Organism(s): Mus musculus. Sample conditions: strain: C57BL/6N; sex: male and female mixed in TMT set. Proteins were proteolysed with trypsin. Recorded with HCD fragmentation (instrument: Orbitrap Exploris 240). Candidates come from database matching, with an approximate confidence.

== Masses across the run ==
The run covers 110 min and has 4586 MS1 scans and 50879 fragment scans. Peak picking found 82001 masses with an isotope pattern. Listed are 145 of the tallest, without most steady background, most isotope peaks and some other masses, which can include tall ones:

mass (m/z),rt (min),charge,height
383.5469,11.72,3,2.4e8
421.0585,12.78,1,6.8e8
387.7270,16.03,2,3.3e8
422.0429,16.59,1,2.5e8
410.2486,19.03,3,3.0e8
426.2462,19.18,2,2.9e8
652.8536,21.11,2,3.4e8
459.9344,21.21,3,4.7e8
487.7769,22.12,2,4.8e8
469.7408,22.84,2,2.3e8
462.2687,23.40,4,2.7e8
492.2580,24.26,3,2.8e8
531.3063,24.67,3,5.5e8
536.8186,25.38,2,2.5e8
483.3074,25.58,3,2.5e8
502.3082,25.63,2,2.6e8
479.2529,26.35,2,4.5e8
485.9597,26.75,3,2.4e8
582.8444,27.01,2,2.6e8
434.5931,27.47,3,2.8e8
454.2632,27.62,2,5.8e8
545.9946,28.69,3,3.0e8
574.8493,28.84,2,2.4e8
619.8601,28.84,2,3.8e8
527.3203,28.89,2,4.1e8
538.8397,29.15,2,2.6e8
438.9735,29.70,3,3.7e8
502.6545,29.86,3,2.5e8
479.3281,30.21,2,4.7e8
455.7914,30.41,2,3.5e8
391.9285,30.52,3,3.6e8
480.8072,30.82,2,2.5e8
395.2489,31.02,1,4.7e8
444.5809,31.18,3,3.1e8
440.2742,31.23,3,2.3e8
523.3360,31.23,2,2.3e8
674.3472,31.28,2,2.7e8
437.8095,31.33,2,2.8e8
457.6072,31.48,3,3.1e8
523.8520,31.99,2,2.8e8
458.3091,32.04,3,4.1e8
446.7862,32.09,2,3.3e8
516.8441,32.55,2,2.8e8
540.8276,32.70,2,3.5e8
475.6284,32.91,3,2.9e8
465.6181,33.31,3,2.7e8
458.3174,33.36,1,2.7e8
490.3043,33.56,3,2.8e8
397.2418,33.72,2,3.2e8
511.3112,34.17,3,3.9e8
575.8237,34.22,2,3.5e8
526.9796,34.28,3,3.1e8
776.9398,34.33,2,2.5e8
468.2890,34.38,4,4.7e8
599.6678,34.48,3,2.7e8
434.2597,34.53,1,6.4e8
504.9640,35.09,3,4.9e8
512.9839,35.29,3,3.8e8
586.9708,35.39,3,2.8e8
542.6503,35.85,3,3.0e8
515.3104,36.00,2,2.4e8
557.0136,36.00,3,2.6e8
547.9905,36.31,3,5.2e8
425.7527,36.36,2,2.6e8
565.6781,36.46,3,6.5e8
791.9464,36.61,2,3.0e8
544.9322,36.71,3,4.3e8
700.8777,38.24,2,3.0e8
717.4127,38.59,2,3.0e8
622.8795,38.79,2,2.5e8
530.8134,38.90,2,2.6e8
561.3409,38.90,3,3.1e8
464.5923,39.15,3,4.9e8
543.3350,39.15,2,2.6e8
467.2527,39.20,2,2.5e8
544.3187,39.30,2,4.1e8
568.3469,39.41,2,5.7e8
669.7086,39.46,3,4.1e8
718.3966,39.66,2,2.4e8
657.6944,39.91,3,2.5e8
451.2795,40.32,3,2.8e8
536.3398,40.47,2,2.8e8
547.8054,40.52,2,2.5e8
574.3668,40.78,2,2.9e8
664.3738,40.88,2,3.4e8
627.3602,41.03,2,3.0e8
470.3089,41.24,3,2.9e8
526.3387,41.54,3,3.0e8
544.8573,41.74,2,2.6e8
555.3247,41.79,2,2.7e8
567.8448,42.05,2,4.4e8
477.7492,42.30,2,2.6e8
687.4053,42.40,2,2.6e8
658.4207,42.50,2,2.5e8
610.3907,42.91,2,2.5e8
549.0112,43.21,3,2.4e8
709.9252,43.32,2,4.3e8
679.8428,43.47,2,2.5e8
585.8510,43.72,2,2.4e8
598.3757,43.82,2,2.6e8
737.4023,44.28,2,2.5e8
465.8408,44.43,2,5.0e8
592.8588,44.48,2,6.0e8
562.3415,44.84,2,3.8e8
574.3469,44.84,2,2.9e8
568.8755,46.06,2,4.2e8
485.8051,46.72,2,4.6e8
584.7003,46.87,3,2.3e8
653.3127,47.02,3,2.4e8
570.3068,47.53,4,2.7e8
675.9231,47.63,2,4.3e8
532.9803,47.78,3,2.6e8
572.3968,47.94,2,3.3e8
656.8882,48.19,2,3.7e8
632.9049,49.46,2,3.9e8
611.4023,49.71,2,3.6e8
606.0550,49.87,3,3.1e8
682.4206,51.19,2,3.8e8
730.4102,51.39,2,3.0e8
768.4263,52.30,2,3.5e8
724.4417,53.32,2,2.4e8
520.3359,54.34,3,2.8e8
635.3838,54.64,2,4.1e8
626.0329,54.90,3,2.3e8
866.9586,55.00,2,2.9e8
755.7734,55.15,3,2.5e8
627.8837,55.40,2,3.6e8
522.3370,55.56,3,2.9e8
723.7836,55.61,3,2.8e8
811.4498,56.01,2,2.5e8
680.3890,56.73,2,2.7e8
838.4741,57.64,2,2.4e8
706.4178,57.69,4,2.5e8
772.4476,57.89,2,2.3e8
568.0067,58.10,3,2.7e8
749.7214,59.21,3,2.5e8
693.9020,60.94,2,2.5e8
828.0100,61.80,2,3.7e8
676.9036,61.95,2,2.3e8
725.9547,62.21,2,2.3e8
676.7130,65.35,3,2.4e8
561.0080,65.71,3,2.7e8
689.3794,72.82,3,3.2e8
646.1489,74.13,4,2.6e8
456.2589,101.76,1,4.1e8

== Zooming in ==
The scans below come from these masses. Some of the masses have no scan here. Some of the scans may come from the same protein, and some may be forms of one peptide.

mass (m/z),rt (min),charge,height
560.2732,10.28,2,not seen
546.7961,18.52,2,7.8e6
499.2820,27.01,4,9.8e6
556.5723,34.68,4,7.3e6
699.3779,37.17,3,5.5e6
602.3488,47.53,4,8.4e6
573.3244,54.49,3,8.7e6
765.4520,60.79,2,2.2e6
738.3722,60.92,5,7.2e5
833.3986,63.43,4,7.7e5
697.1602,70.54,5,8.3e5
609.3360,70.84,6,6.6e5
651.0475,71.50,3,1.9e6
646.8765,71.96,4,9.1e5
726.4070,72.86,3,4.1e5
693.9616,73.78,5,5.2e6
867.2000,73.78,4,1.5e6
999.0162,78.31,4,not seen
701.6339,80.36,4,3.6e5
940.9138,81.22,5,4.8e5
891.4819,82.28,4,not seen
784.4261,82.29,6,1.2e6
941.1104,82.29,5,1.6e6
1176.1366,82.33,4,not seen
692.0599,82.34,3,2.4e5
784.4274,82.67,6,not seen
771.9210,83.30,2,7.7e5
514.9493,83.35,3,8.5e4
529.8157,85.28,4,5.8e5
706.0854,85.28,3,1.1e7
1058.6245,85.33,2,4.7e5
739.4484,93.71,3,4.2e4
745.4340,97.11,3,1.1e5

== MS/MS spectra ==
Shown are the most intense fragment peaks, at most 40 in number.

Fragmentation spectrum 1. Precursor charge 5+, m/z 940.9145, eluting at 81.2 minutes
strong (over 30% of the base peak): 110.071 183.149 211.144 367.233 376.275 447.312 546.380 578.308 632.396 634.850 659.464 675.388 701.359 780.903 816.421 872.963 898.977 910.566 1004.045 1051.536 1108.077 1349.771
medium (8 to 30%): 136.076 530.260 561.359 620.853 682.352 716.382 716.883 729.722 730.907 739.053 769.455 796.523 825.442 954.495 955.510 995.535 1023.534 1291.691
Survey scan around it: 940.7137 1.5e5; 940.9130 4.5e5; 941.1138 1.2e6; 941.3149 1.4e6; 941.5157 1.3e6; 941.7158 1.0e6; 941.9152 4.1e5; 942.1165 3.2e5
First choice: (+229.16)-AFIAHGGTNGIYEAIYHGIPIVGIPLFGDQPDNINHIVAK(+229.16)
Certainty: 99%
Alternative assignments: none
From: UDP-glucuronosyltransferase (Ugt2b1, Q8R084)
Peak labels: 376.275: y1; 447.312: y2; 546.380: y3; 659.464: y4; 796.523: y5; 910.566: y6; 1349.771: y10; 675.388: y10^2; 825.442: y13^2; 898.977: y14^2; 955.510: y15^2; 1004.045: y16^2; 561.359: b3; 632.396: b4; 769.455: b5; 578.308: b10^2; 634.850: b11^2; 716.382: b12^2; 780.903: b13^2; 816.421: b14^2; 872.963: b15^2; 954.495: b16^2; 682.352: b17^3; 1051.536: b18^2; 701.359: b18^3; 1108.077: b19^2; 739.053: b19^3; 730.907: y11-NH3^2; 995.535: y16-NH3^2; 183.149: int(IP-CO); 211.144: int(IP); 367.233: int(PIVG); 530.260: int(PLFGD); 110.071: imm H; 136.076: imm Y; 716.883: b12^2 isotope

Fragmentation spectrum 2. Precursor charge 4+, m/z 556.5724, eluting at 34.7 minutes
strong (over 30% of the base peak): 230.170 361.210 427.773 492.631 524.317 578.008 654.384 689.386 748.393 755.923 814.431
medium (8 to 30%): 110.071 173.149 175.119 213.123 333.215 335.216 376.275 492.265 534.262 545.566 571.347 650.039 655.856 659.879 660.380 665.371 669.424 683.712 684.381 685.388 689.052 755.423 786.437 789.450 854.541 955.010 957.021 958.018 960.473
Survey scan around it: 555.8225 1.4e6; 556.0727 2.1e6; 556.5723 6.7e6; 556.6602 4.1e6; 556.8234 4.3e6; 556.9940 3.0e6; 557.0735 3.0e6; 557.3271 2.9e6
First choice: (+229.16)-FDGK(+229.16)K(+229.16)PDTLGSNTR
Certainty: 90%
Alternative assignments: none
From: UDP-glucuronosyltransferase (Ugt2b1, Q8R084)
Peak labels: 175.119: y1; 534.262: y5; 748.393: y7; 960.473: y9; 578.008: y12^3; 492.265: b2; 492.631: b7^3; 650.039: b12^3; 230.170: whole tag
Probable co-eluting peptide: (+229.16)-MPINEPAPGRK(+229.16), 3+, precursor 556.66. Ions: 376.275: y1; 571.347: b3; 685.388: b4; 814.431: b5; 854.541: y6

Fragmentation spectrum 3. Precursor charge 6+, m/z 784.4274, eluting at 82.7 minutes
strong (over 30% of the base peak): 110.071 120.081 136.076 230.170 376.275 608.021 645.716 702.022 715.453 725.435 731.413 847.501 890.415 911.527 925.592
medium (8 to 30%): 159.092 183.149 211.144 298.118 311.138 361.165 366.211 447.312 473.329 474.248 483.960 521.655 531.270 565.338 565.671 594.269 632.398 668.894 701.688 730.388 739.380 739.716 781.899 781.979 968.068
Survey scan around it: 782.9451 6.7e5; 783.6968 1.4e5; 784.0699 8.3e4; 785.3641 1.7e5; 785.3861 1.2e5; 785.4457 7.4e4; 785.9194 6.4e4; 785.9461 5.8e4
First choice: (+229.16)-AFIAHGGTN(+0.98)GIYEAIYHGIPIVGIPLFGDQPDNINHIVAK(+229.16)
Certainty: 35%
Alternative assignments: none
From: UDP-glucuronosyltransferase (Ugt2b1, Q8R084), if the peptide is right
Peak labels: 376.275: y1; 447.312: y2; 632.398: b4; 701.688: b18^3; 739.380: b19^3; 110.071: imm H; 120.081: imm F; 136.076: imm Y; 230.170: whole tag; 702.022: b18^3 isotope; 739.716: b19^3 isotope

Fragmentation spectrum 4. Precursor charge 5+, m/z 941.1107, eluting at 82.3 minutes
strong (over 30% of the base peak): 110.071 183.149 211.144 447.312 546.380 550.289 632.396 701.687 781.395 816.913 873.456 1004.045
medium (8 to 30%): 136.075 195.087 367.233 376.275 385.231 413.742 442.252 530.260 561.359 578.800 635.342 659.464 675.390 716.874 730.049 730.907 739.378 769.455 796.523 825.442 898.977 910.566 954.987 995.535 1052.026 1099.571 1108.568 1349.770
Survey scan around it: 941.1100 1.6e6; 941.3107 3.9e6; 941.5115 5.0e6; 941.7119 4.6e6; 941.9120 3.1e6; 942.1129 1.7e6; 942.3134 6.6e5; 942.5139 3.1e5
Against scan 1, this peptide measures about 0.98 Da heavier. Recurring here: that scan's y4, y5, y6, y10, y10^2, y13^2, y14^2 and y16^2. Moved by the same mass, divided by the ion's charge: that scan's b10^2 to 578.800, b11^2 to 635.342, b12^2 to 716.874, b13^2 to 781.395, b14^2 to 816.913.
First choice: (+229.16)-AFIAHGGTN(+0.98)GIYEAIYHGIPIVGIPLFGDQPDNINHIVAK(+229.16)
Certainty: 98%
Alternative assignments: none
From: UDP-glucuronosyltransferase (Ugt2b1, Q8R084)
Peak labels: 376.275: y1; 447.312: y2; 546.380: y3; 659.464: y4; 796.523: y5; 910.566: y6; 1349.770: y10; 675.390: y10^2; 825.442: y13^2; 898.977: y14^2; 1004.045: y16^2; 561.359: b3; 632.396: b4; 769.455: b5; 385.231: b5^2; 413.742: b6^2; 442.252: b7^2; 1099.571: b9; 550.289: b9^2; 578.800: b10^2; 635.342: b11^2; 716.874: b12^2; 781.395: b13^2; 816.913: b14^2; 873.456: b15^2; 954.987: b16^2; 1052.026: b18^2; 701.687: b18^3; 1108.568: b19^2; 739.378: b19^3; 730.907: y11-NH3^2; 995.535: y16-NH3^2; 183.149: int(IP-CO); 195.087: int(HG); 211.144: int(IP); 367.233: int(PIVG); 530.260: int(PLFGD); 110.071: imm H; 136.075: imm Y

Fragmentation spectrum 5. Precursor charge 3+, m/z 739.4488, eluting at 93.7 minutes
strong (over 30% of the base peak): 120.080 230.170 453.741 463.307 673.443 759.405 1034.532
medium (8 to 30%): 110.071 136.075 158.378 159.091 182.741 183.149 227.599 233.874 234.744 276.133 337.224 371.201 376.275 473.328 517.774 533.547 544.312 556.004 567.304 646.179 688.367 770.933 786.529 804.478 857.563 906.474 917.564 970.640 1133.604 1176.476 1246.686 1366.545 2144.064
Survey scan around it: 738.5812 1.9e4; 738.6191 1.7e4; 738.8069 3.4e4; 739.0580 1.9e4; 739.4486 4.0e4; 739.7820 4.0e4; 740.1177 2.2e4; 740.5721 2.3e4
First choice: (+229.16)-LEDTAFQVLLALPLSK(+229.16)
Certainty: 99%
Alternative assignments: none
From: Leucine-rich PPR motif-containing protein, mitochondrial (Lrpprc, Q6PB66)
Peak labels: 376.275: y1; 463.307: y2; 673.443: y4; 337.224: y4^2; 786.529: y5; 857.563: y6; 970.640: y7; 688.367: b4; 759.405: b5; 906.474: b6; 1034.532: b7; 1133.604: b8; 1246.686: b9; 276.133: int(FQ); 120.080: imm F; 230.170: whole tag

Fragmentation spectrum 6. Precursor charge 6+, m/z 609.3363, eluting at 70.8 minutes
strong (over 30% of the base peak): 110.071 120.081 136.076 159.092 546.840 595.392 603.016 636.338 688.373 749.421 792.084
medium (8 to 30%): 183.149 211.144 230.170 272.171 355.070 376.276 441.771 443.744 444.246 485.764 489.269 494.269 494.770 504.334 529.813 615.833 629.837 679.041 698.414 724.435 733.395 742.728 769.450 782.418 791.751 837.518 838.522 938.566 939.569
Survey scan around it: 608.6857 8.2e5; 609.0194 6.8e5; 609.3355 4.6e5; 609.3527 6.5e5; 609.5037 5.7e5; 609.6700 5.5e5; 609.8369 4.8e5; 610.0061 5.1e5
First choice: (+229.16)-AVMEALREEGFPIRPHYFWPLLAGHQK(+229.16)
Certainty: 90%
Alternative assignments: none
From: Leucine-rich PPR motif-containing protein, mitochondrial (Lrpprc, Q6PB66)
Peak labels: 376.276: y1; 504.334: y2; 698.414: y4; 769.450: y5; 441.771: y6^2; 546.840: y8^2; 629.837: b9^2; 688.373: b16^3; 742.728: b17^3; 791.751: b18^3; 183.149: int(PI-CO); 211.144: int(PI); 110.071: imm H; 120.081: imm F; 136.076: imm Y; 159.092: imm W; 230.170: whole tag; 792.084: b18^3 isotope

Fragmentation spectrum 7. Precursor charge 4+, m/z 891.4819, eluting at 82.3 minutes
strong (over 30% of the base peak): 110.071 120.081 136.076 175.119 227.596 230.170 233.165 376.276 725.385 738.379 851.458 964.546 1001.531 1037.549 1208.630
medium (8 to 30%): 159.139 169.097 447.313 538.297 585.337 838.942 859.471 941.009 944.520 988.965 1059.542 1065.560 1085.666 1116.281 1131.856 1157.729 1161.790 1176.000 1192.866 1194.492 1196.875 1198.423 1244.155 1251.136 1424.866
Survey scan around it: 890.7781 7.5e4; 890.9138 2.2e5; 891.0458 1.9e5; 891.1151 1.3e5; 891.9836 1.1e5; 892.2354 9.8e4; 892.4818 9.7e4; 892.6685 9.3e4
First choice: RGQIC(+57.02)WYQK(+229.16)PGIGLDAINDALLLEASIYR
Certainty: 90%
Alternative assignments: none
From: Farnesyl pyrophosphate synthase (Fdps, Q920E5)
Peak labels: 175.119: y1; 538.297: y4; 738.379: y6; 851.458: y7; 964.546: y8; 838.942: y15^2; 725.385: b9^2; 1001.531: b15^2; 136.076: imm Y; 230.170: whole tag

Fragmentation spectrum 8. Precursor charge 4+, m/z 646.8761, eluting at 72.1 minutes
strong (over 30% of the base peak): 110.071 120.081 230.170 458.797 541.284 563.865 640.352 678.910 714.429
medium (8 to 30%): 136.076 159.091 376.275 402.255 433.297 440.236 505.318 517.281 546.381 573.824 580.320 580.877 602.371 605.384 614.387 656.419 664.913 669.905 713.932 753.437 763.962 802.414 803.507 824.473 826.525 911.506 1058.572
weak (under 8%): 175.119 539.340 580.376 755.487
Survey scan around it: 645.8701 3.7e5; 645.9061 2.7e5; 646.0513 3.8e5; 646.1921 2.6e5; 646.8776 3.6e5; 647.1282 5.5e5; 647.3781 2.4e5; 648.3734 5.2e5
First choice: (+229.16)-TK(+229.16)DLPITEAVFSALVTGHAR
Certainty: 99%
Alternative assignments: none
From: Leucine-rich PPR motif-containing protein, mitochondrial (Lrpprc, Q6PB66)
Peak labels: 175.119: y1; 440.236: y4; 541.284: y5; 640.352: y6; 753.437: y7; 824.473: y8; 911.506: y9; 1058.572: y10; 803.507: b3; 402.255: b3^2; 458.797: b4^2; 563.865: b6^2; 614.387: b7^2; 678.910: b8^2; 714.429: b9^2; 763.962: b10^2; 605.384: b7-H2O^2; 669.905: b8-H2O^2; 110.071: imm H; 120.081: imm F; 230.170: whole tag

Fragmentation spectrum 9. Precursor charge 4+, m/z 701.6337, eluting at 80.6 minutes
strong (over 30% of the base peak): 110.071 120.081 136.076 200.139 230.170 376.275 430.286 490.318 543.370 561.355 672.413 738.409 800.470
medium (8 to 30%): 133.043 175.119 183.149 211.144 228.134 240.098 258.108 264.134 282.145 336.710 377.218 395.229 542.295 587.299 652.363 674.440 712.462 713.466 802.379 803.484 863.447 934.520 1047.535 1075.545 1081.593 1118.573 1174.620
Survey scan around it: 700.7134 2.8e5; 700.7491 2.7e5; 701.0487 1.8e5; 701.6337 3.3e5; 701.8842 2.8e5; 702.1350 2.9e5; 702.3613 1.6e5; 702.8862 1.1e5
First choice: (+229.16)-SLIEQC(+57.02)SAPLPPSIFMELANK(+229.16)
Certainty: 99%
Alternative assignments: none
From: Farnesyl pyrophosphate synthase (Fdps, Q920E5)
Peak labels: 376.275: y1; 490.318: y2; 561.355: y3; 674.440: y4; 803.484: y5; 934.520: y6; 1081.593: y7; 738.409: y11^2; 430.286: b2; 543.370: b3; 672.413: b4; 800.470: b5; 1047.535: b7; 1118.573: b8; 183.149: int(PL-CO); 211.144: int(PL); 240.098: int(EQ-H2O); 258.108: int(EQ); 264.134: int(PPS-H2O); 282.145: int(PPS); 395.229: int(LPPS); 542.295: int(PPSIF); 120.081: imm F; 133.043: imm C(cam); 230.170: whole tag

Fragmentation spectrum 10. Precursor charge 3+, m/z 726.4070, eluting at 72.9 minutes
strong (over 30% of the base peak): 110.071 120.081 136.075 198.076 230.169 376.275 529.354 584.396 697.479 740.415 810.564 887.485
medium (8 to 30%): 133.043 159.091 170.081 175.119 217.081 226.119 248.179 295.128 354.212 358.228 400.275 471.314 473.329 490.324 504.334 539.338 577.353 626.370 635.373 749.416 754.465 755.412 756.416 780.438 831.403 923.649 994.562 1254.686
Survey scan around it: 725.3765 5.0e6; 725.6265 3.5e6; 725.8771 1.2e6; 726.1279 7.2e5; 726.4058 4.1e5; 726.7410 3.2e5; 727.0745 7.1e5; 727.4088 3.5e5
First choice: (+229.16)-QLLLLLC(+57.02)SEENMQK(+229.16)
Certainty: 99%
Alternative assignments: none
From: Leucine-rich PPR motif-containing protein, mitochondrial (Lrpprc, Q6PB66)
Peak labels: 376.275: y1; 504.334: y2; 635.373: y3; 749.416: y4; 358.228: b1; 471.314: b2; 584.396: b3; 697.479: b4; 810.564: b5; 923.649: b6; 133.043: imm C(cam); 230.169: whole tag

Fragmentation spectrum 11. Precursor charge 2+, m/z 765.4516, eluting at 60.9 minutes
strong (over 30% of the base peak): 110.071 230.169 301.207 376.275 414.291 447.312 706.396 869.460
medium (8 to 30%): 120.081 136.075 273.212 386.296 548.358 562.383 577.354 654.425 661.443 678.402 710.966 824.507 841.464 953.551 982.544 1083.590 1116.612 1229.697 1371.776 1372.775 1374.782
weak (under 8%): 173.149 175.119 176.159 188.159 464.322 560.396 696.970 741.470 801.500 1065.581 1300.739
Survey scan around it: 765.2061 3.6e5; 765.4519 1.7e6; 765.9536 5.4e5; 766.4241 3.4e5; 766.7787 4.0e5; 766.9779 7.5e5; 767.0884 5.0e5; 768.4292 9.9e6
First choice: (+229.16)-ALYEYLTAK(+229.16)
Certainty: 99%
Alternative assignments: none
From: Leucine-rich PPR motif-containing protein, mitochondrial (Lrpprc, Q6PB66)
Peak labels: 376.275: y1; 447.312: y2; 548.358: y3; 661.443: y4; 824.507: y5; 953.551: y6; 1116.612: y7; 1229.697: y8; 301.207: b1; 414.291: b2; 577.354: b3; 706.396: b4; 869.460: b5; 982.544: b6; 1083.590: b7; 1065.581: b7-H2O; 273.212: a1; 386.296: a2; 678.402: a4; 841.464: a5; 136.075: imm Y; 230.169: whole tag

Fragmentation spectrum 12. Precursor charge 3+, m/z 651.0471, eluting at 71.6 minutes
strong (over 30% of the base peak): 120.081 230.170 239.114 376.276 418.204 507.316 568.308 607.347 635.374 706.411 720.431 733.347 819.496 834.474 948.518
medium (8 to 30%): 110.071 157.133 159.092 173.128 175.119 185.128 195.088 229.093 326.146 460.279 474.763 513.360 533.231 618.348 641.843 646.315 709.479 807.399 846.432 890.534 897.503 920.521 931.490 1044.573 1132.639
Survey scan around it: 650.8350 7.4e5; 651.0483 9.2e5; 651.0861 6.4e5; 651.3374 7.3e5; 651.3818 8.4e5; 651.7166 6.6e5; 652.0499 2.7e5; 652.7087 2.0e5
First choice: (+229.16)-MVFINNIALAQMK(+229.16)
Certainty: 99%
Alternative assignments: none
From: Leucine-rich PPR motif-containing protein, mitochondrial (Lrpprc, Q6PB66)
Peak labels: 376.276: y1; 507.316: y2; 635.374: y3; 706.411: y4; 819.496: y5; 890.534: y6; 460.279: b2; 607.347: b3; 720.431: b4; 834.474: b5; 948.518: b6; 1132.639: b8; 618.348: y3-NH3; 931.490: b6-NH3; 1044.573: b7-NH3; 920.521: a6; 157.133: int(IA-CO); 185.128: int(IA); 229.093: int(NN); 120.081: imm F; 230.170: whole tag

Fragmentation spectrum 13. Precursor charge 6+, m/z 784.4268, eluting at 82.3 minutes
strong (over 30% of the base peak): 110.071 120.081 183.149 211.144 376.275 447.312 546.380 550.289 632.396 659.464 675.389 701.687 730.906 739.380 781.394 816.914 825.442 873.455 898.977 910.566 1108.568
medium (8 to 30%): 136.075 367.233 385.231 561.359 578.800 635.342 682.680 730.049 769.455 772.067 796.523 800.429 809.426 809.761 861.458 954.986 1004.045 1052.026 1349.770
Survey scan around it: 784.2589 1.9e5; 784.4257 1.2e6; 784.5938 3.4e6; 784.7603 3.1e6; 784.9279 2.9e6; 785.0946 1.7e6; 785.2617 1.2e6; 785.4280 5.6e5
The same neutral mass as scan 4, at another charge and at about the same time. Recurring here: that scan's y4, y5, y6, y10, y10^2, y13^2, y14^2 and y16^2.
First choice: (+229.16)-AFIAHGGTN(+0.98)GIYEAIYHGIPIVGIPLFGDQPDNINHIVAK(+229.16)
Certainty: 95%
Alternative assignments: none
From: UDP-glucuronosyltransferase (Ugt2b1, Q8R084)
Peak labels: 376.275: y1; 447.312: y2; 546.380: y3; 659.464: y4; 796.523: y5; 910.566: y6; 1349.770: y10; 675.389: y10^2; 825.442: y13^2; 898.977: y14^2; 1004.045: y16^2; 561.359: b3; 632.396: b4; 769.455: b5; 385.231: b5^2; 550.289: b9^2; 578.800: b10^2; 635.342: b11^2; 781.394: b13^2; 816.914: b14^2; 873.455: b15^2; 954.986: b16^2; 682.680: b17^3; 1052.026: b18^2; 701.687: b18^3; 1108.568: b19^2; 739.380: b19^3; 809.426: b21^3; 861.458: b23^3; 730.906: y11-NH3^2; 183.149: int(IP-CO); 211.144: int(IP); 367.233: int(PIVG); 110.071: imm H; 120.081: imm F; 136.075: imm Y; 809.761: b21^3 isotope

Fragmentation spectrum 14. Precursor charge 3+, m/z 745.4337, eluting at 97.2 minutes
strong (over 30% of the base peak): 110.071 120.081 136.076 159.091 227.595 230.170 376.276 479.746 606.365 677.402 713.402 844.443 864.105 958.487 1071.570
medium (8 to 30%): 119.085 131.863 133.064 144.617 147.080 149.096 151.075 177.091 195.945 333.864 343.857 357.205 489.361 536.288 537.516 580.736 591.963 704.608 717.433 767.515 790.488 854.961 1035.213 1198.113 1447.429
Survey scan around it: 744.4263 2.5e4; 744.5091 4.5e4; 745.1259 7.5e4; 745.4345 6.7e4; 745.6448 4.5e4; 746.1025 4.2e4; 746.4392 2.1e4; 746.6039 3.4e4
First choice: (+229.16)-SIPDAMNLILFLATEK(+229.16)
Certainty: 99%
Alternative assignments: none
From: Leucine-rich PPR motif-containing protein, mitochondrial (Lrpprc, Q6PB66)
Peak labels: 376.276: y1; 606.365: y3; 677.402: y4; 790.488: y5; 713.402: b5; 844.443: b6; 958.487: b7; 1071.570: b8; 120.081: imm F; 230.170: whole tag

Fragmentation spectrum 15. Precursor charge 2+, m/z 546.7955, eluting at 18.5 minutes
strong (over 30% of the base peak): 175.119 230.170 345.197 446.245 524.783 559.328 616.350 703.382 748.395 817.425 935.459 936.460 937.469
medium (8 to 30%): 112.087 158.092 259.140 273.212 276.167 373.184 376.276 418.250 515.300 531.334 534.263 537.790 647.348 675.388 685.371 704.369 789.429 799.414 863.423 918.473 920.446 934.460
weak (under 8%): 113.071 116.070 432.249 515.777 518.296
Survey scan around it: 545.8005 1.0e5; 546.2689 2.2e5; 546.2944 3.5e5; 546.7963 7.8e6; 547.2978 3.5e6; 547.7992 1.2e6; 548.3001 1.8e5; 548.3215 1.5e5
Compared with scan 2, the neutral mass is about 1130.68 Da lighter. The peaks in common include that scan's y1, y5 and y7.
First choice: (+229.16)-DTLGSNTR
Certainty: 99%
Alternative assignments: none
From: UDP-glucuronosyltransferase (Ugt2b1, Q8R084) (or a close relative)
Peak labels: 175.119: y1; 276.167: y2; 534.263: y5; 647.348: y6; 748.395: y7; 345.197: b1; 446.245: b2; 559.328: b3; 616.350: b4; 703.382: b5; 817.425: b6; 918.473: b7; 158.092: y1-NH3; 259.140: y2-NH3; 373.184: y3-NH3; 685.371: b5-H2O; 799.414: b6-H2O; 418.250: a2; 531.334: a3; 675.388: a5; 789.429: a6; 537.790: p-H2O^2; 112.087: imm R-NH3; 230.170: whole tag

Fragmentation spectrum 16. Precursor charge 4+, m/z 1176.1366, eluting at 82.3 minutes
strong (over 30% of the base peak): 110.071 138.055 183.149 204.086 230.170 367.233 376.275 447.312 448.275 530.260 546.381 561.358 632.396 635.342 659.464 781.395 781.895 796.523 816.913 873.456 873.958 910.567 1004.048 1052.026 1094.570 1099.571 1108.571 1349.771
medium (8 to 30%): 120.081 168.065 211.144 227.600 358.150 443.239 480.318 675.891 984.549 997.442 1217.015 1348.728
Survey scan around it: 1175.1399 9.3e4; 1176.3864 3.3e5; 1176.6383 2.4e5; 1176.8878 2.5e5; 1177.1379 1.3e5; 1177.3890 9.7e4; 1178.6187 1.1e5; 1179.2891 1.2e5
Same neutral mass as scan 13, in a different charge state and at about the same time. Shared peaks include that scan's y1, y2, y3, y4, y5, y6, y10 and y16^2.
First choice: (+229.16)-AFIAHGGTN(+0.98)GIYEAIYHGIPIVGIPLFGDQPDNINHIVAK(+229.16)
Certainty: 85%
Alternative assignments: none
From: UDP-glucuronosyltransferase (Ugt2b1, Q8R084)
Peak labels: 376.275: y1; 447.312: y2; 546.381: y3; 659.464: y4; 796.523: y5; 910.567: y6; 1349.771: y10; 1004.048: y16^2; 448.275: b2; 561.358: b3; 632.396: b4; 984.549: b8; 1099.571: b9; 635.342: b11^2; 781.395: b13^2; 816.913: b14^2; 873.456: b15^2; 1052.026: b18^2; 1108.571: b19^2; 183.149: int(IP-CO); 211.144: int(IP); 358.150: int(YHG); 367.233: int(PIVG); 480.318: int(PIVGI); 530.260: int(PLFGD); 110.071: imm H; 120.081: imm F; 230.170: whole tag; 781.895: b13^2 isotope; 873.958: b15^2 isotope

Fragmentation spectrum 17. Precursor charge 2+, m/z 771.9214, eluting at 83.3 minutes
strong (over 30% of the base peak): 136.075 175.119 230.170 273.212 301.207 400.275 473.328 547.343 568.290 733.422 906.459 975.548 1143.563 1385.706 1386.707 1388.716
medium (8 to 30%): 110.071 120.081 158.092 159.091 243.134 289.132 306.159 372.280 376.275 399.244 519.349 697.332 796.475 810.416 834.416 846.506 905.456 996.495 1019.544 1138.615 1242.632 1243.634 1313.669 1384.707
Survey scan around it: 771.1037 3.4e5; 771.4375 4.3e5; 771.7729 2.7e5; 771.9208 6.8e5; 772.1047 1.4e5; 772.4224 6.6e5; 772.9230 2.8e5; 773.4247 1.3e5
First choice: (+229.16)-AVFWIEYVMR
Certainty: 99%
Alternative assignments: none
From: UDP-glucuronosyltransferase (Ugt2b1, Q8R084)
Peak labels: 175.119: y1; 306.159: y2; 568.290: y4; 697.332: y5; 810.416: y6; 996.495: y7; 1143.563: y8; 1242.632: y9; 301.207: b1; 400.275: b2; 547.343: b3; 733.422: b4; 846.506: b5; 975.548: b6; 1138.615: b7; 158.092: y1-NH3; 289.132: y2-NH3; 273.212: a1; 372.280: a2; 519.349: a3; 243.134: int(IE); 120.081: imm F; 136.075: imm Y; 159.091: imm W; 230.170: whole tag; 1243.634: y9 isotope

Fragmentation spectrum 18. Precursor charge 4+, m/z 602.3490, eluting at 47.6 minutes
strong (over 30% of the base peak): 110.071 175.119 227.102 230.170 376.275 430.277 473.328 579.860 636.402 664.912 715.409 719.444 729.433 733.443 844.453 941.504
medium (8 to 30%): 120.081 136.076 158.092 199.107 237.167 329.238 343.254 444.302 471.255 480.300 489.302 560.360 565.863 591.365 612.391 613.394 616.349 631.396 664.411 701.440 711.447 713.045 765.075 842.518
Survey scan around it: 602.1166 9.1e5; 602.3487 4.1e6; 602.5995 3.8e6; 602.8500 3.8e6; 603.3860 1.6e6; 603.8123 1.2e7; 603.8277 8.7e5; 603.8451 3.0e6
First choice: (+229.16)-VLTEK(+229.16)ELGHPEIGDAIAR
Certainty: 99%
Alternative assignments: none
From: Farnesyl pyrophosphate synthase (Fdps, Q920E5)
Peak labels: 175.119: y1; 430.277: y4; 715.409: y7; 844.453: y8; 941.504: y9; 471.255: y9^2; 329.238: b1; 579.860: b6^2; 636.402: b7^2; 664.912: b8^2; 733.443: b9^2; 489.302: b9^3; 158.092: y1-NH3; 199.107: int(PE-CO); 227.102: int(PE); 616.349: int(EK(+229.16)E); 701.440: int(LTEK(+229.16)); 729.433: int(EK(+229.16)EL); 110.071: imm H; 230.170: whole tag

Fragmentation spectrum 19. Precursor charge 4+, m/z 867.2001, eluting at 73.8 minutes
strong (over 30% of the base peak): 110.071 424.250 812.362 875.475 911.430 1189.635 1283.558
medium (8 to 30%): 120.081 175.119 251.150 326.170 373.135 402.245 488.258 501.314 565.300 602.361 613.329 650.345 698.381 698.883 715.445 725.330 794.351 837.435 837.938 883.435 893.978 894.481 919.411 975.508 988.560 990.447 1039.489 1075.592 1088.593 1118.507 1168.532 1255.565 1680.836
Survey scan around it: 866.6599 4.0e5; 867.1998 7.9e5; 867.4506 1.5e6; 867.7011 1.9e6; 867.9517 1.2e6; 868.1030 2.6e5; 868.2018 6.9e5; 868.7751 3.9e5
First choice: (+229.16)-GHPEPLDLHLGMFLPTLLHQATEEQQER
Certainty: 90%
Alternative assignments: none
From: Acyl-coenzyme A oxidase (Q8C168)
Peak labels: 175.119: y1; 919.411: y7; 990.447: y8; 1118.507: y9; 1255.565: y10; 424.250: b2; 650.345: b4; 975.508: b7; 488.258: b7^2; 1088.593: b8; 613.329: b9^2; 698.381: b11^2; 837.435: b13^2; 893.978: b14^2; 251.150: int(LH); 326.170: int(PLD); 110.071: imm H; 120.081: imm F; 698.883: b11^2 isotope; 837.938: b13^2 isotope; 894.481: b14^2 isotope

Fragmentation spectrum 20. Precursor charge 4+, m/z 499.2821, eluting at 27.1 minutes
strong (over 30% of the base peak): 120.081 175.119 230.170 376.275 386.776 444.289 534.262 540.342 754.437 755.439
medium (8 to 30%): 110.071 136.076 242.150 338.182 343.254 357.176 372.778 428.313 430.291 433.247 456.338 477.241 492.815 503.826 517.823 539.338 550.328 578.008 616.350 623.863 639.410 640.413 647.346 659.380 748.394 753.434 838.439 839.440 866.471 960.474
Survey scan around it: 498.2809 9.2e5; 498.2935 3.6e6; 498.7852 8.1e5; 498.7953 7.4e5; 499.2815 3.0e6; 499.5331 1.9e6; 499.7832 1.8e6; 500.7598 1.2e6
Against scan 2, this peptide measures about 229.16 Da lighter. Recurring here: that scan's y1, y5, y7, y9 and y12^3.
First choice: FDGK(+229.16)K(+229.16)PDTLGSNTR
Certainty: 99%
Alternative assignments: none
From: UDP-glucuronosyltransferase (Ugt2b1, Q8R084)
Peak labels: 175.119: y1; 477.241: y4; 534.262: y5; 647.346: y6; 748.394: y7; 960.474: y9; 578.008: y12^3; 616.350: y13^3; 517.823: b5^2; 623.863: b7^2; 120.081: imm F; 230.170: whole tag

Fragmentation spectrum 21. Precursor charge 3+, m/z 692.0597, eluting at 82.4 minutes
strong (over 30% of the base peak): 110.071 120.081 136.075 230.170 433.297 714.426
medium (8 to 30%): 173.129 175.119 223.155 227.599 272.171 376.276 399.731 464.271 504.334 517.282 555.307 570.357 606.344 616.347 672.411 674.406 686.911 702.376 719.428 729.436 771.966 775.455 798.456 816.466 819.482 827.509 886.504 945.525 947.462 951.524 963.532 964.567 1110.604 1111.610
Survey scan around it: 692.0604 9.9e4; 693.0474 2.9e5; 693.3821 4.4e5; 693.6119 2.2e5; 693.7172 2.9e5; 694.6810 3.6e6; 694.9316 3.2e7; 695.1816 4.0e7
First choice: (+229.16)-DATVLSFFHILNGAALR
Certainty: 99%
Alternative assignments: none
From: Leucine-rich PPR motif-containing protein, mitochondrial (Lrpprc, Q6PB66)
Peak labels: 175.119: y1; 714.426: y7; 827.509: y8; 964.567: y9; 517.282: b3; 616.347: b4; 729.436: b5; 816.466: b6; 963.532: b7; 1110.604: b8; 798.456: b6-H2O; 945.525: b7-H2O; 110.071: imm H; 120.081: imm F; 230.170: whole tag; 1111.610: b8 isotope

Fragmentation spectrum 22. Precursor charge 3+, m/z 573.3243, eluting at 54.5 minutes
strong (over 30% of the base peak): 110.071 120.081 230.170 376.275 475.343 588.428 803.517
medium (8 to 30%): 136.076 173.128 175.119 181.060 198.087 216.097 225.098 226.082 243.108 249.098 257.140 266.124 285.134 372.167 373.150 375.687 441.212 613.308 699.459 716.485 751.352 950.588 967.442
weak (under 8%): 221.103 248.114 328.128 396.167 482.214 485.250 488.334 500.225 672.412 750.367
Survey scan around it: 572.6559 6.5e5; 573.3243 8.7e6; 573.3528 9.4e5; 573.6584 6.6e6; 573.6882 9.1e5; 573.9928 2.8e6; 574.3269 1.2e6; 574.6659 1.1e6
First choice: QNFIQHFSQIVK(+229.16)
Certainty: 99%
Alternative assignments: none
From: Farnesyl pyrophosphate synthase (Fdps, Q920E5)
Peak labels: 376.275: y1; 475.343: y2; 588.428: y3; 716.485: y4; 803.517: y5; 950.588: y6; 243.108: b2; 699.459: y4-NH3; 225.098: b2-H2O; 226.082: b2-NH3; 372.167: b3-H2O; 373.150: b3-NH3; 485.250: b4-H2O; 613.308: b5-H2O; 750.367: b6-H2O; 751.352: b6-NH3; 375.687: b6-H2O^2; 198.087: int(SQ-H2O); 216.097: int(SQ); 257.140: int(HF-CO); 266.124: int(QH); 285.134: int(HF); 500.225: int(QHFS); 110.071: imm H; 120.081: imm F; 230.170: whole tag

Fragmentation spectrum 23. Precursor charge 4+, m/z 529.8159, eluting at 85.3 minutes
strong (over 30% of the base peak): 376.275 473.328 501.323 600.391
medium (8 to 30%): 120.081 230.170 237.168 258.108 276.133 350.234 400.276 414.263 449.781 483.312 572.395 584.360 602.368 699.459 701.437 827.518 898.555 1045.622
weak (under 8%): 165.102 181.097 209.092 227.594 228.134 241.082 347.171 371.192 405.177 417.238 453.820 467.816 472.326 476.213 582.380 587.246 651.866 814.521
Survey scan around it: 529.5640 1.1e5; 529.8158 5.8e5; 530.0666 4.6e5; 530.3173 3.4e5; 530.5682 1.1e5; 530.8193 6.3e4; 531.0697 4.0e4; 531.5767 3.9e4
First choice: (+229.16)-GLTVVQAFQELVEPK(+229.16)
Certainty: 99%
Alternative assignments: none
From: Farnesyl pyrophosphate synthase (Fdps, Q920E5)
Peak labels: 376.275: y1; 473.328: y2; 237.168: y2^2; 602.368: y3; 701.437: y4; 814.521: y5; 400.276: b2; 501.323: b3; 600.391: b4; 699.459: b5; 827.518: b6; 898.555: b7; 1045.622: b8; 584.360: y3-H2O; 483.312: b3-H2O; 582.380: b4-H2O; 572.395: a4; 228.134: int(VQ); 258.108: int(QE); 276.133: int(FQ); 347.171: int(QAF); 371.192: int(QEL); 405.177: int(FQE); 476.213: int(AFQE); 120.081: imm F; 230.170: whole tag

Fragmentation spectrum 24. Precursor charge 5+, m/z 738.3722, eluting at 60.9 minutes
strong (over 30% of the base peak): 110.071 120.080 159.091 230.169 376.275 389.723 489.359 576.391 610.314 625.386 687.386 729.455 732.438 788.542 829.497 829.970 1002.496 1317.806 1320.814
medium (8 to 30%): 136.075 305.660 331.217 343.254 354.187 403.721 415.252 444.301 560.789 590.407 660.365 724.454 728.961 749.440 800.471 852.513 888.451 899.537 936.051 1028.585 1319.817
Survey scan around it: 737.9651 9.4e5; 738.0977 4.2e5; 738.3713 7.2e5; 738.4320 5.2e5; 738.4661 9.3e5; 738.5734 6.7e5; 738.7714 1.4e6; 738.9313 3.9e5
First choice: (+229.16)-GHEGPVWQVAWAHPMYGNILASC(+57.02)SYDRK(+229.16)
Certainty: 90%
Alternative assignments: none
From: Protein SEC13 homolog (Sec13, Q9D1M0)
Peak labels: 376.275: y1; 888.451: y13^2; 1002.496: y15^2; 610.314: b4; 305.660: b4^2; 354.187: b5^2; 403.721: b6^2; 560.789: b8^2; 110.071: imm H; 136.075: imm Y; 159.091: imm W; 230.169: whole tag

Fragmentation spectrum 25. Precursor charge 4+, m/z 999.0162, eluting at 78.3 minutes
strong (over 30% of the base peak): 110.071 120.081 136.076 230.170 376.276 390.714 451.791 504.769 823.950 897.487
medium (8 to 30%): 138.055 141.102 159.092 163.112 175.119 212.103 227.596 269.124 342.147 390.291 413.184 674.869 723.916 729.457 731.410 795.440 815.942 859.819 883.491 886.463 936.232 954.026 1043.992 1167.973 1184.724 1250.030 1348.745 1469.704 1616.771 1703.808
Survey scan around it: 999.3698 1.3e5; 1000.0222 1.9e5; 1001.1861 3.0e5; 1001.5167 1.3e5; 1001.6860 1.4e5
First choice: (+229.16)-K(+229.16)LSDQC(+57.02)TGLQGFLVFHSFGGGTGSGFTSLLMER
Certainty: 90%
Alternative assignments: none
From: Tubulin alpha-4A chain (Tuba4a, P68368)
Peak labels: 175.119: y1; 1469.704: y15; 1616.771: y16; 1703.808: y17; 451.791: b4^2; 674.869: b8^2; 731.410: b9^2; 795.440: b10^2; 823.950: b11^2; 897.487: b12^2; 954.026: b13^2; 110.071: imm H; 120.081: imm F; 230.170: whole tag

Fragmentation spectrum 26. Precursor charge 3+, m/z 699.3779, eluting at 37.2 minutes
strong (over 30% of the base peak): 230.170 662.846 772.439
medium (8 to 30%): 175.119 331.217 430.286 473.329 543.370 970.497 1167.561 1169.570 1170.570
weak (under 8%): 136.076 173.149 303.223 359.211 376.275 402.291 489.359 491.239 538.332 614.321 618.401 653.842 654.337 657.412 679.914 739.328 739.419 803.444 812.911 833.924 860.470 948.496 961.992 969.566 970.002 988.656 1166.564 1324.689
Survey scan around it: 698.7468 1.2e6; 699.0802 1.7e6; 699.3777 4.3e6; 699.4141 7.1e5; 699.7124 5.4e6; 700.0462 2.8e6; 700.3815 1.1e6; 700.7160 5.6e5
First choice: (+229.16)-TVINDPSYK(+229.16)ENAMR
Certainty: 99%
Alternative assignments: none
From: UDP-glucuronosyltransferase (Ugt2b1, Q8R084)
Peak labels: 175.119: y1; 491.239: y4; 614.321: y8^2; 1324.689: y9; 662.846: y9^2; 833.924: y12^2; 331.217: b1; 430.286: b2; 543.370: b3; 657.412: b4; 772.439: b5; 803.444: b10^2; 860.470: b11^2; 653.842: y9-H2O^2; 654.337: y9-NH3^2; 303.223: a1; 402.291: a2; 948.496: int(PSYK(+229.16)EN); 136.076: imm Y; 230.170: whole tag

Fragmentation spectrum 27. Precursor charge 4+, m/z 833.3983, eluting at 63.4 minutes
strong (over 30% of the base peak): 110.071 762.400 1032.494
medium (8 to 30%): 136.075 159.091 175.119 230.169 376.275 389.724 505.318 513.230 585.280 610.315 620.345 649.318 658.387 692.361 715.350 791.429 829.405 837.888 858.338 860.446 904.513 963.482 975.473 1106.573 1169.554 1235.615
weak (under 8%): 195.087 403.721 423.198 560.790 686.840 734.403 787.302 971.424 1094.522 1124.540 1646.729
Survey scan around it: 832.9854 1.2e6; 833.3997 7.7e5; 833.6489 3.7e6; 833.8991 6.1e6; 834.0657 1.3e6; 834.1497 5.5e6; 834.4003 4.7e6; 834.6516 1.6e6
Relative to scan 24, the neutral mass is about 357.26 Da lighter. The peaks in common include that scan's b4, b6^2 and b8^2.
First choice: (+229.16)-GHEGPVWQVAWAHPMYGNILASC(+57.02)SYDR
Certainty: 90%
Alternative assignments: none
From: Protein SEC13 homolog (Sec13, Q9D1M0)
Peak labels: 175.119: y1; 787.302: y6; 858.338: y7; 971.424: y8; 1646.729: y14; 610.315: b4; 403.721: b6^2; 560.790: b8^2; 110.071: imm H; 136.075: imm Y; 159.091: imm W; 230.169: whole tag
Probable co-eluting peptide: (+229.16)-FWEVISDEHGIDPTGTYHGDSDLQLDR, 4+, precursor 833.65. Ions: 692.361: b3; 791.429: b4; 904.513: b5; 1106.573: b7; 1235.615: b8

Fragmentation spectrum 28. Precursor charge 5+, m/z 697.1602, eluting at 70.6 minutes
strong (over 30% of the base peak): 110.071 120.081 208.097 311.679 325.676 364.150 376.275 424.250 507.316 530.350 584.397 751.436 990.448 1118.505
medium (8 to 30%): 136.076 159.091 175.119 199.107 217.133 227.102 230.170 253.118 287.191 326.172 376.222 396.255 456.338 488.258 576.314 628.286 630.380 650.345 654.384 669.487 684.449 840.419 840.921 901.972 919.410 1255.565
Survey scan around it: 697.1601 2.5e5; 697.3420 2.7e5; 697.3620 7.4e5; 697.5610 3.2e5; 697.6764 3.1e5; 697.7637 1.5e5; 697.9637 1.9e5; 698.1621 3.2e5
Relative to scan 19, this peptide measures about 15.99 Da heavier. Shared peaks include that scan's b2, b4, b7^2, y1, y7, y8, y9 and y10. Shifted by that mass, divided by the ion's charge: that scan's b14^2 to 901.972.
First choice: (+229.16)-GHPEPLDLHLGM(+15.99)FLPTLLHQATEEQQER
Certainty: 90%
Alternative assignments: none
From: Acyl-coenzyme A oxidase (Q8C168)
Peak labels: 175.119: y1; 919.410: y7; 990.448: y8; 1118.505: y9; 1255.565: y10; 628.286: y10^2; 840.419: y14^2; 287.191: b1; 424.250: b2; 650.345: b4; 325.676: b4^2; 488.258: b7^2; 901.972: b14^2; 396.255: a2; 199.107: int(PT); 227.102: int(PE); 326.172: int(PLD); 576.314: int(PLDLH); 110.071: imm H; 120.081: imm F; 230.170: whole tag; 840.921: y14^2 isotope

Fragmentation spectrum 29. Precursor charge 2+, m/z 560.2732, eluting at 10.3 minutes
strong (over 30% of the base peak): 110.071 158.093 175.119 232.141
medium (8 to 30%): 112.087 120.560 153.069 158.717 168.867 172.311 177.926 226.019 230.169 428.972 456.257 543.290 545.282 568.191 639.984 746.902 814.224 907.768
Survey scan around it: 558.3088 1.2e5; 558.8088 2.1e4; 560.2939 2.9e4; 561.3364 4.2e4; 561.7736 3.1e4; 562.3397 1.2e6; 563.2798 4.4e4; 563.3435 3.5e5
First choice: no reliable match

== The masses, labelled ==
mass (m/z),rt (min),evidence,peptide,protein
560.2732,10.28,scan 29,no label,-
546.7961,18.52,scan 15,(+229.16)-DTLGSNTR,Ugt2b1 (or a close relative)
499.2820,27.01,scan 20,FDGK(+229.16)K(+229.16)PDTLGSNTR,Ugt2b1
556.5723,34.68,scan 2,(+229.16)-FDGK(+229.16)K(+229.16)PDTLGSNTR,Ugt2b1
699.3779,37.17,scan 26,(+229.16)-TVINDPSYK(+229.16)ENAMR,Ugt2b1
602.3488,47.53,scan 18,(+229.16)-VLTEK(+229.16)ELGHPEIGDAIAR,Fdps
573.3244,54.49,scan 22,QNFIQHFSQIVK(+229.16),Fdps
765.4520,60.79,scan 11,(+229.16)-ALYEYLTAK(+229.16),Lrpprc
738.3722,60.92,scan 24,(+229.16)-GHEGPVWQVAWAHPMYGNILASC(+57.02)SYDRK(+229.16),Sec13
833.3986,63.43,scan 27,(+229.16)-GHEGPVWQVAWAHPMYGNILASC(+57.02)SYDR,Sec13
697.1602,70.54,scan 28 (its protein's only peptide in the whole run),(+229.16)-GHPEPLDLHLGM(+15.99)FLPTLLHQATEEQQER,Acyl-coenzyme A oxidase (Q8C168) (rests on one peptide)
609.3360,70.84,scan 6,(+229.16)-AVMEALREEGFPIRPHYFWPLLAGHQK(+229.16),Lrpprc
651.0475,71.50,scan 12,(+229.16)-MVFINNIALAQMK(+229.16),Lrpprc
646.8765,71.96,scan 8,(+229.16)-TK(+229.16)DLPITEAVFSALVTGHAR,Lrpprc
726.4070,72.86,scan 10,(+229.16)-QLLLLLC(+57.02)SEENMQK(+229.16),Lrpprc
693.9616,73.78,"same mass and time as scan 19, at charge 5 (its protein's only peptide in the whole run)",(+229.16)-GHPEPLDLHLGMFLPTLLHQATEEQQER,Acyl-coenzyme A oxidase (Q8C168) (rests on one peptide)
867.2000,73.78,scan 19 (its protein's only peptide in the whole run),(+229.16)-GHPEPLDLHLGMFLPTLLHQATEEQQER,Acyl-coenzyme A oxidase (Q8C168) (rests on one peptide)
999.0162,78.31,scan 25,(+229.16)-K(+229.16)LSDQC(+57.02)TGLQGFLVFHSFGGGTGSGFTSLLMER,Tuba4a
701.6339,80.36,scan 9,(+229.16)-SLIEQC(+57.02)SAPLPPSIFMELANK(+229.16),Fdps
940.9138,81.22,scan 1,(+229.16)-AFIAHGGTNGIYEAIYHGIPIVGIPLFGDQPDNINHIVAK(+229.16),Ugt2b1
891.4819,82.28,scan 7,RGQIC(+57.02)WYQK(+229.16)PGIGLDAINDALLLEASIYR,Fdps
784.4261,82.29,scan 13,(+229.16)-AFIAHGGTN(+0.98)GIYEAIYHGIPIVGIPLFGDQPDNINHIVAK(+229.16),Ugt2b1
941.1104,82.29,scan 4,(+229.16)-AFIAHGGTN(+0.98)GIYEAIYHGIPIVGIPLFGDQPDNINHIVAK(+229.16),Ugt2b1
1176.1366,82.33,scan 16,(+229.16)-AFIAHGGTN(+0.98)GIYEAIYHGIPIVGIPLFGDQPDNINHIVAK(+229.16),Ugt2b1
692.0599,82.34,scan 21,(+229.16)-DATVLSFFHILNGAALR,Lrpprc
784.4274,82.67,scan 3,(+229.16)-AFIAHGGTN(+0.98)GIYEAIYHGIPIVGIPLFGDQPDNINHIVAK(+229.16) (only a guess),"Ugt2b1, if the peptide is right"
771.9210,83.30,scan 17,(+229.16)-AVFWIEYVMR,Ugt2b1
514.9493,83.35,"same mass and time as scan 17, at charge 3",(+229.16)-AVFWIEYVMR,Ugt2b1
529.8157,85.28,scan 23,(+229.16)-GLTVVQAFQELVEPK(+229.16),Fdps
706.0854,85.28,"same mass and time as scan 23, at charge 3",(+229.16)-GLTVVQAFQELVEPK(+229.16),Fdps
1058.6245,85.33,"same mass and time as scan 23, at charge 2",(+229.16)-GLTVVQAFQELVEPK(+229.16),Fdps
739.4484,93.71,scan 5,(+229.16)-LEDTAFQVLLALPLSK(+229.16),Lrpprc
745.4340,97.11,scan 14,(+229.16)-SIPDAMNLILFLATEK(+229.16),Lrpprc

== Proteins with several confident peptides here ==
- Scans 1, 2, 4, 13, 15, 16, 17, 20 and 26: 5 peptides of UDP-glucuronosyltransferase (Ugt2b1, Q8R084). These scans cover residues 340-353, 371-410, 432-445 and 461-470 of its 529 residues. 1 of the peptides could also come from a close relative. Scan 3 may belong here too.
- Scans 5, 6, 8, 10, 11, 12, 14 and 21: 8 peptides of Leucine-rich PPR motif-containing protein, mitochondrial (Lrpprc, Q6PB66). These scans cover residues 224-243, 333-364, 424-450, 683-696, 782-798, 1175-1187 and 1337-1345 of its 1392 residues.
- Scans 7, 9, 18, 22 and 23: 5 peptides of Farnesyl pyrophosphate synthase (Fdps, Q920E5). These scans cover residues 15-44, 61-75, 113-141 and 327-347 of its 353 residues.
- Scans 24 and 27: 2 peptides of Protein SEC13 homolog (Sec13, Q9D1M0). These scans cover residues 55-82 of its 322 residues.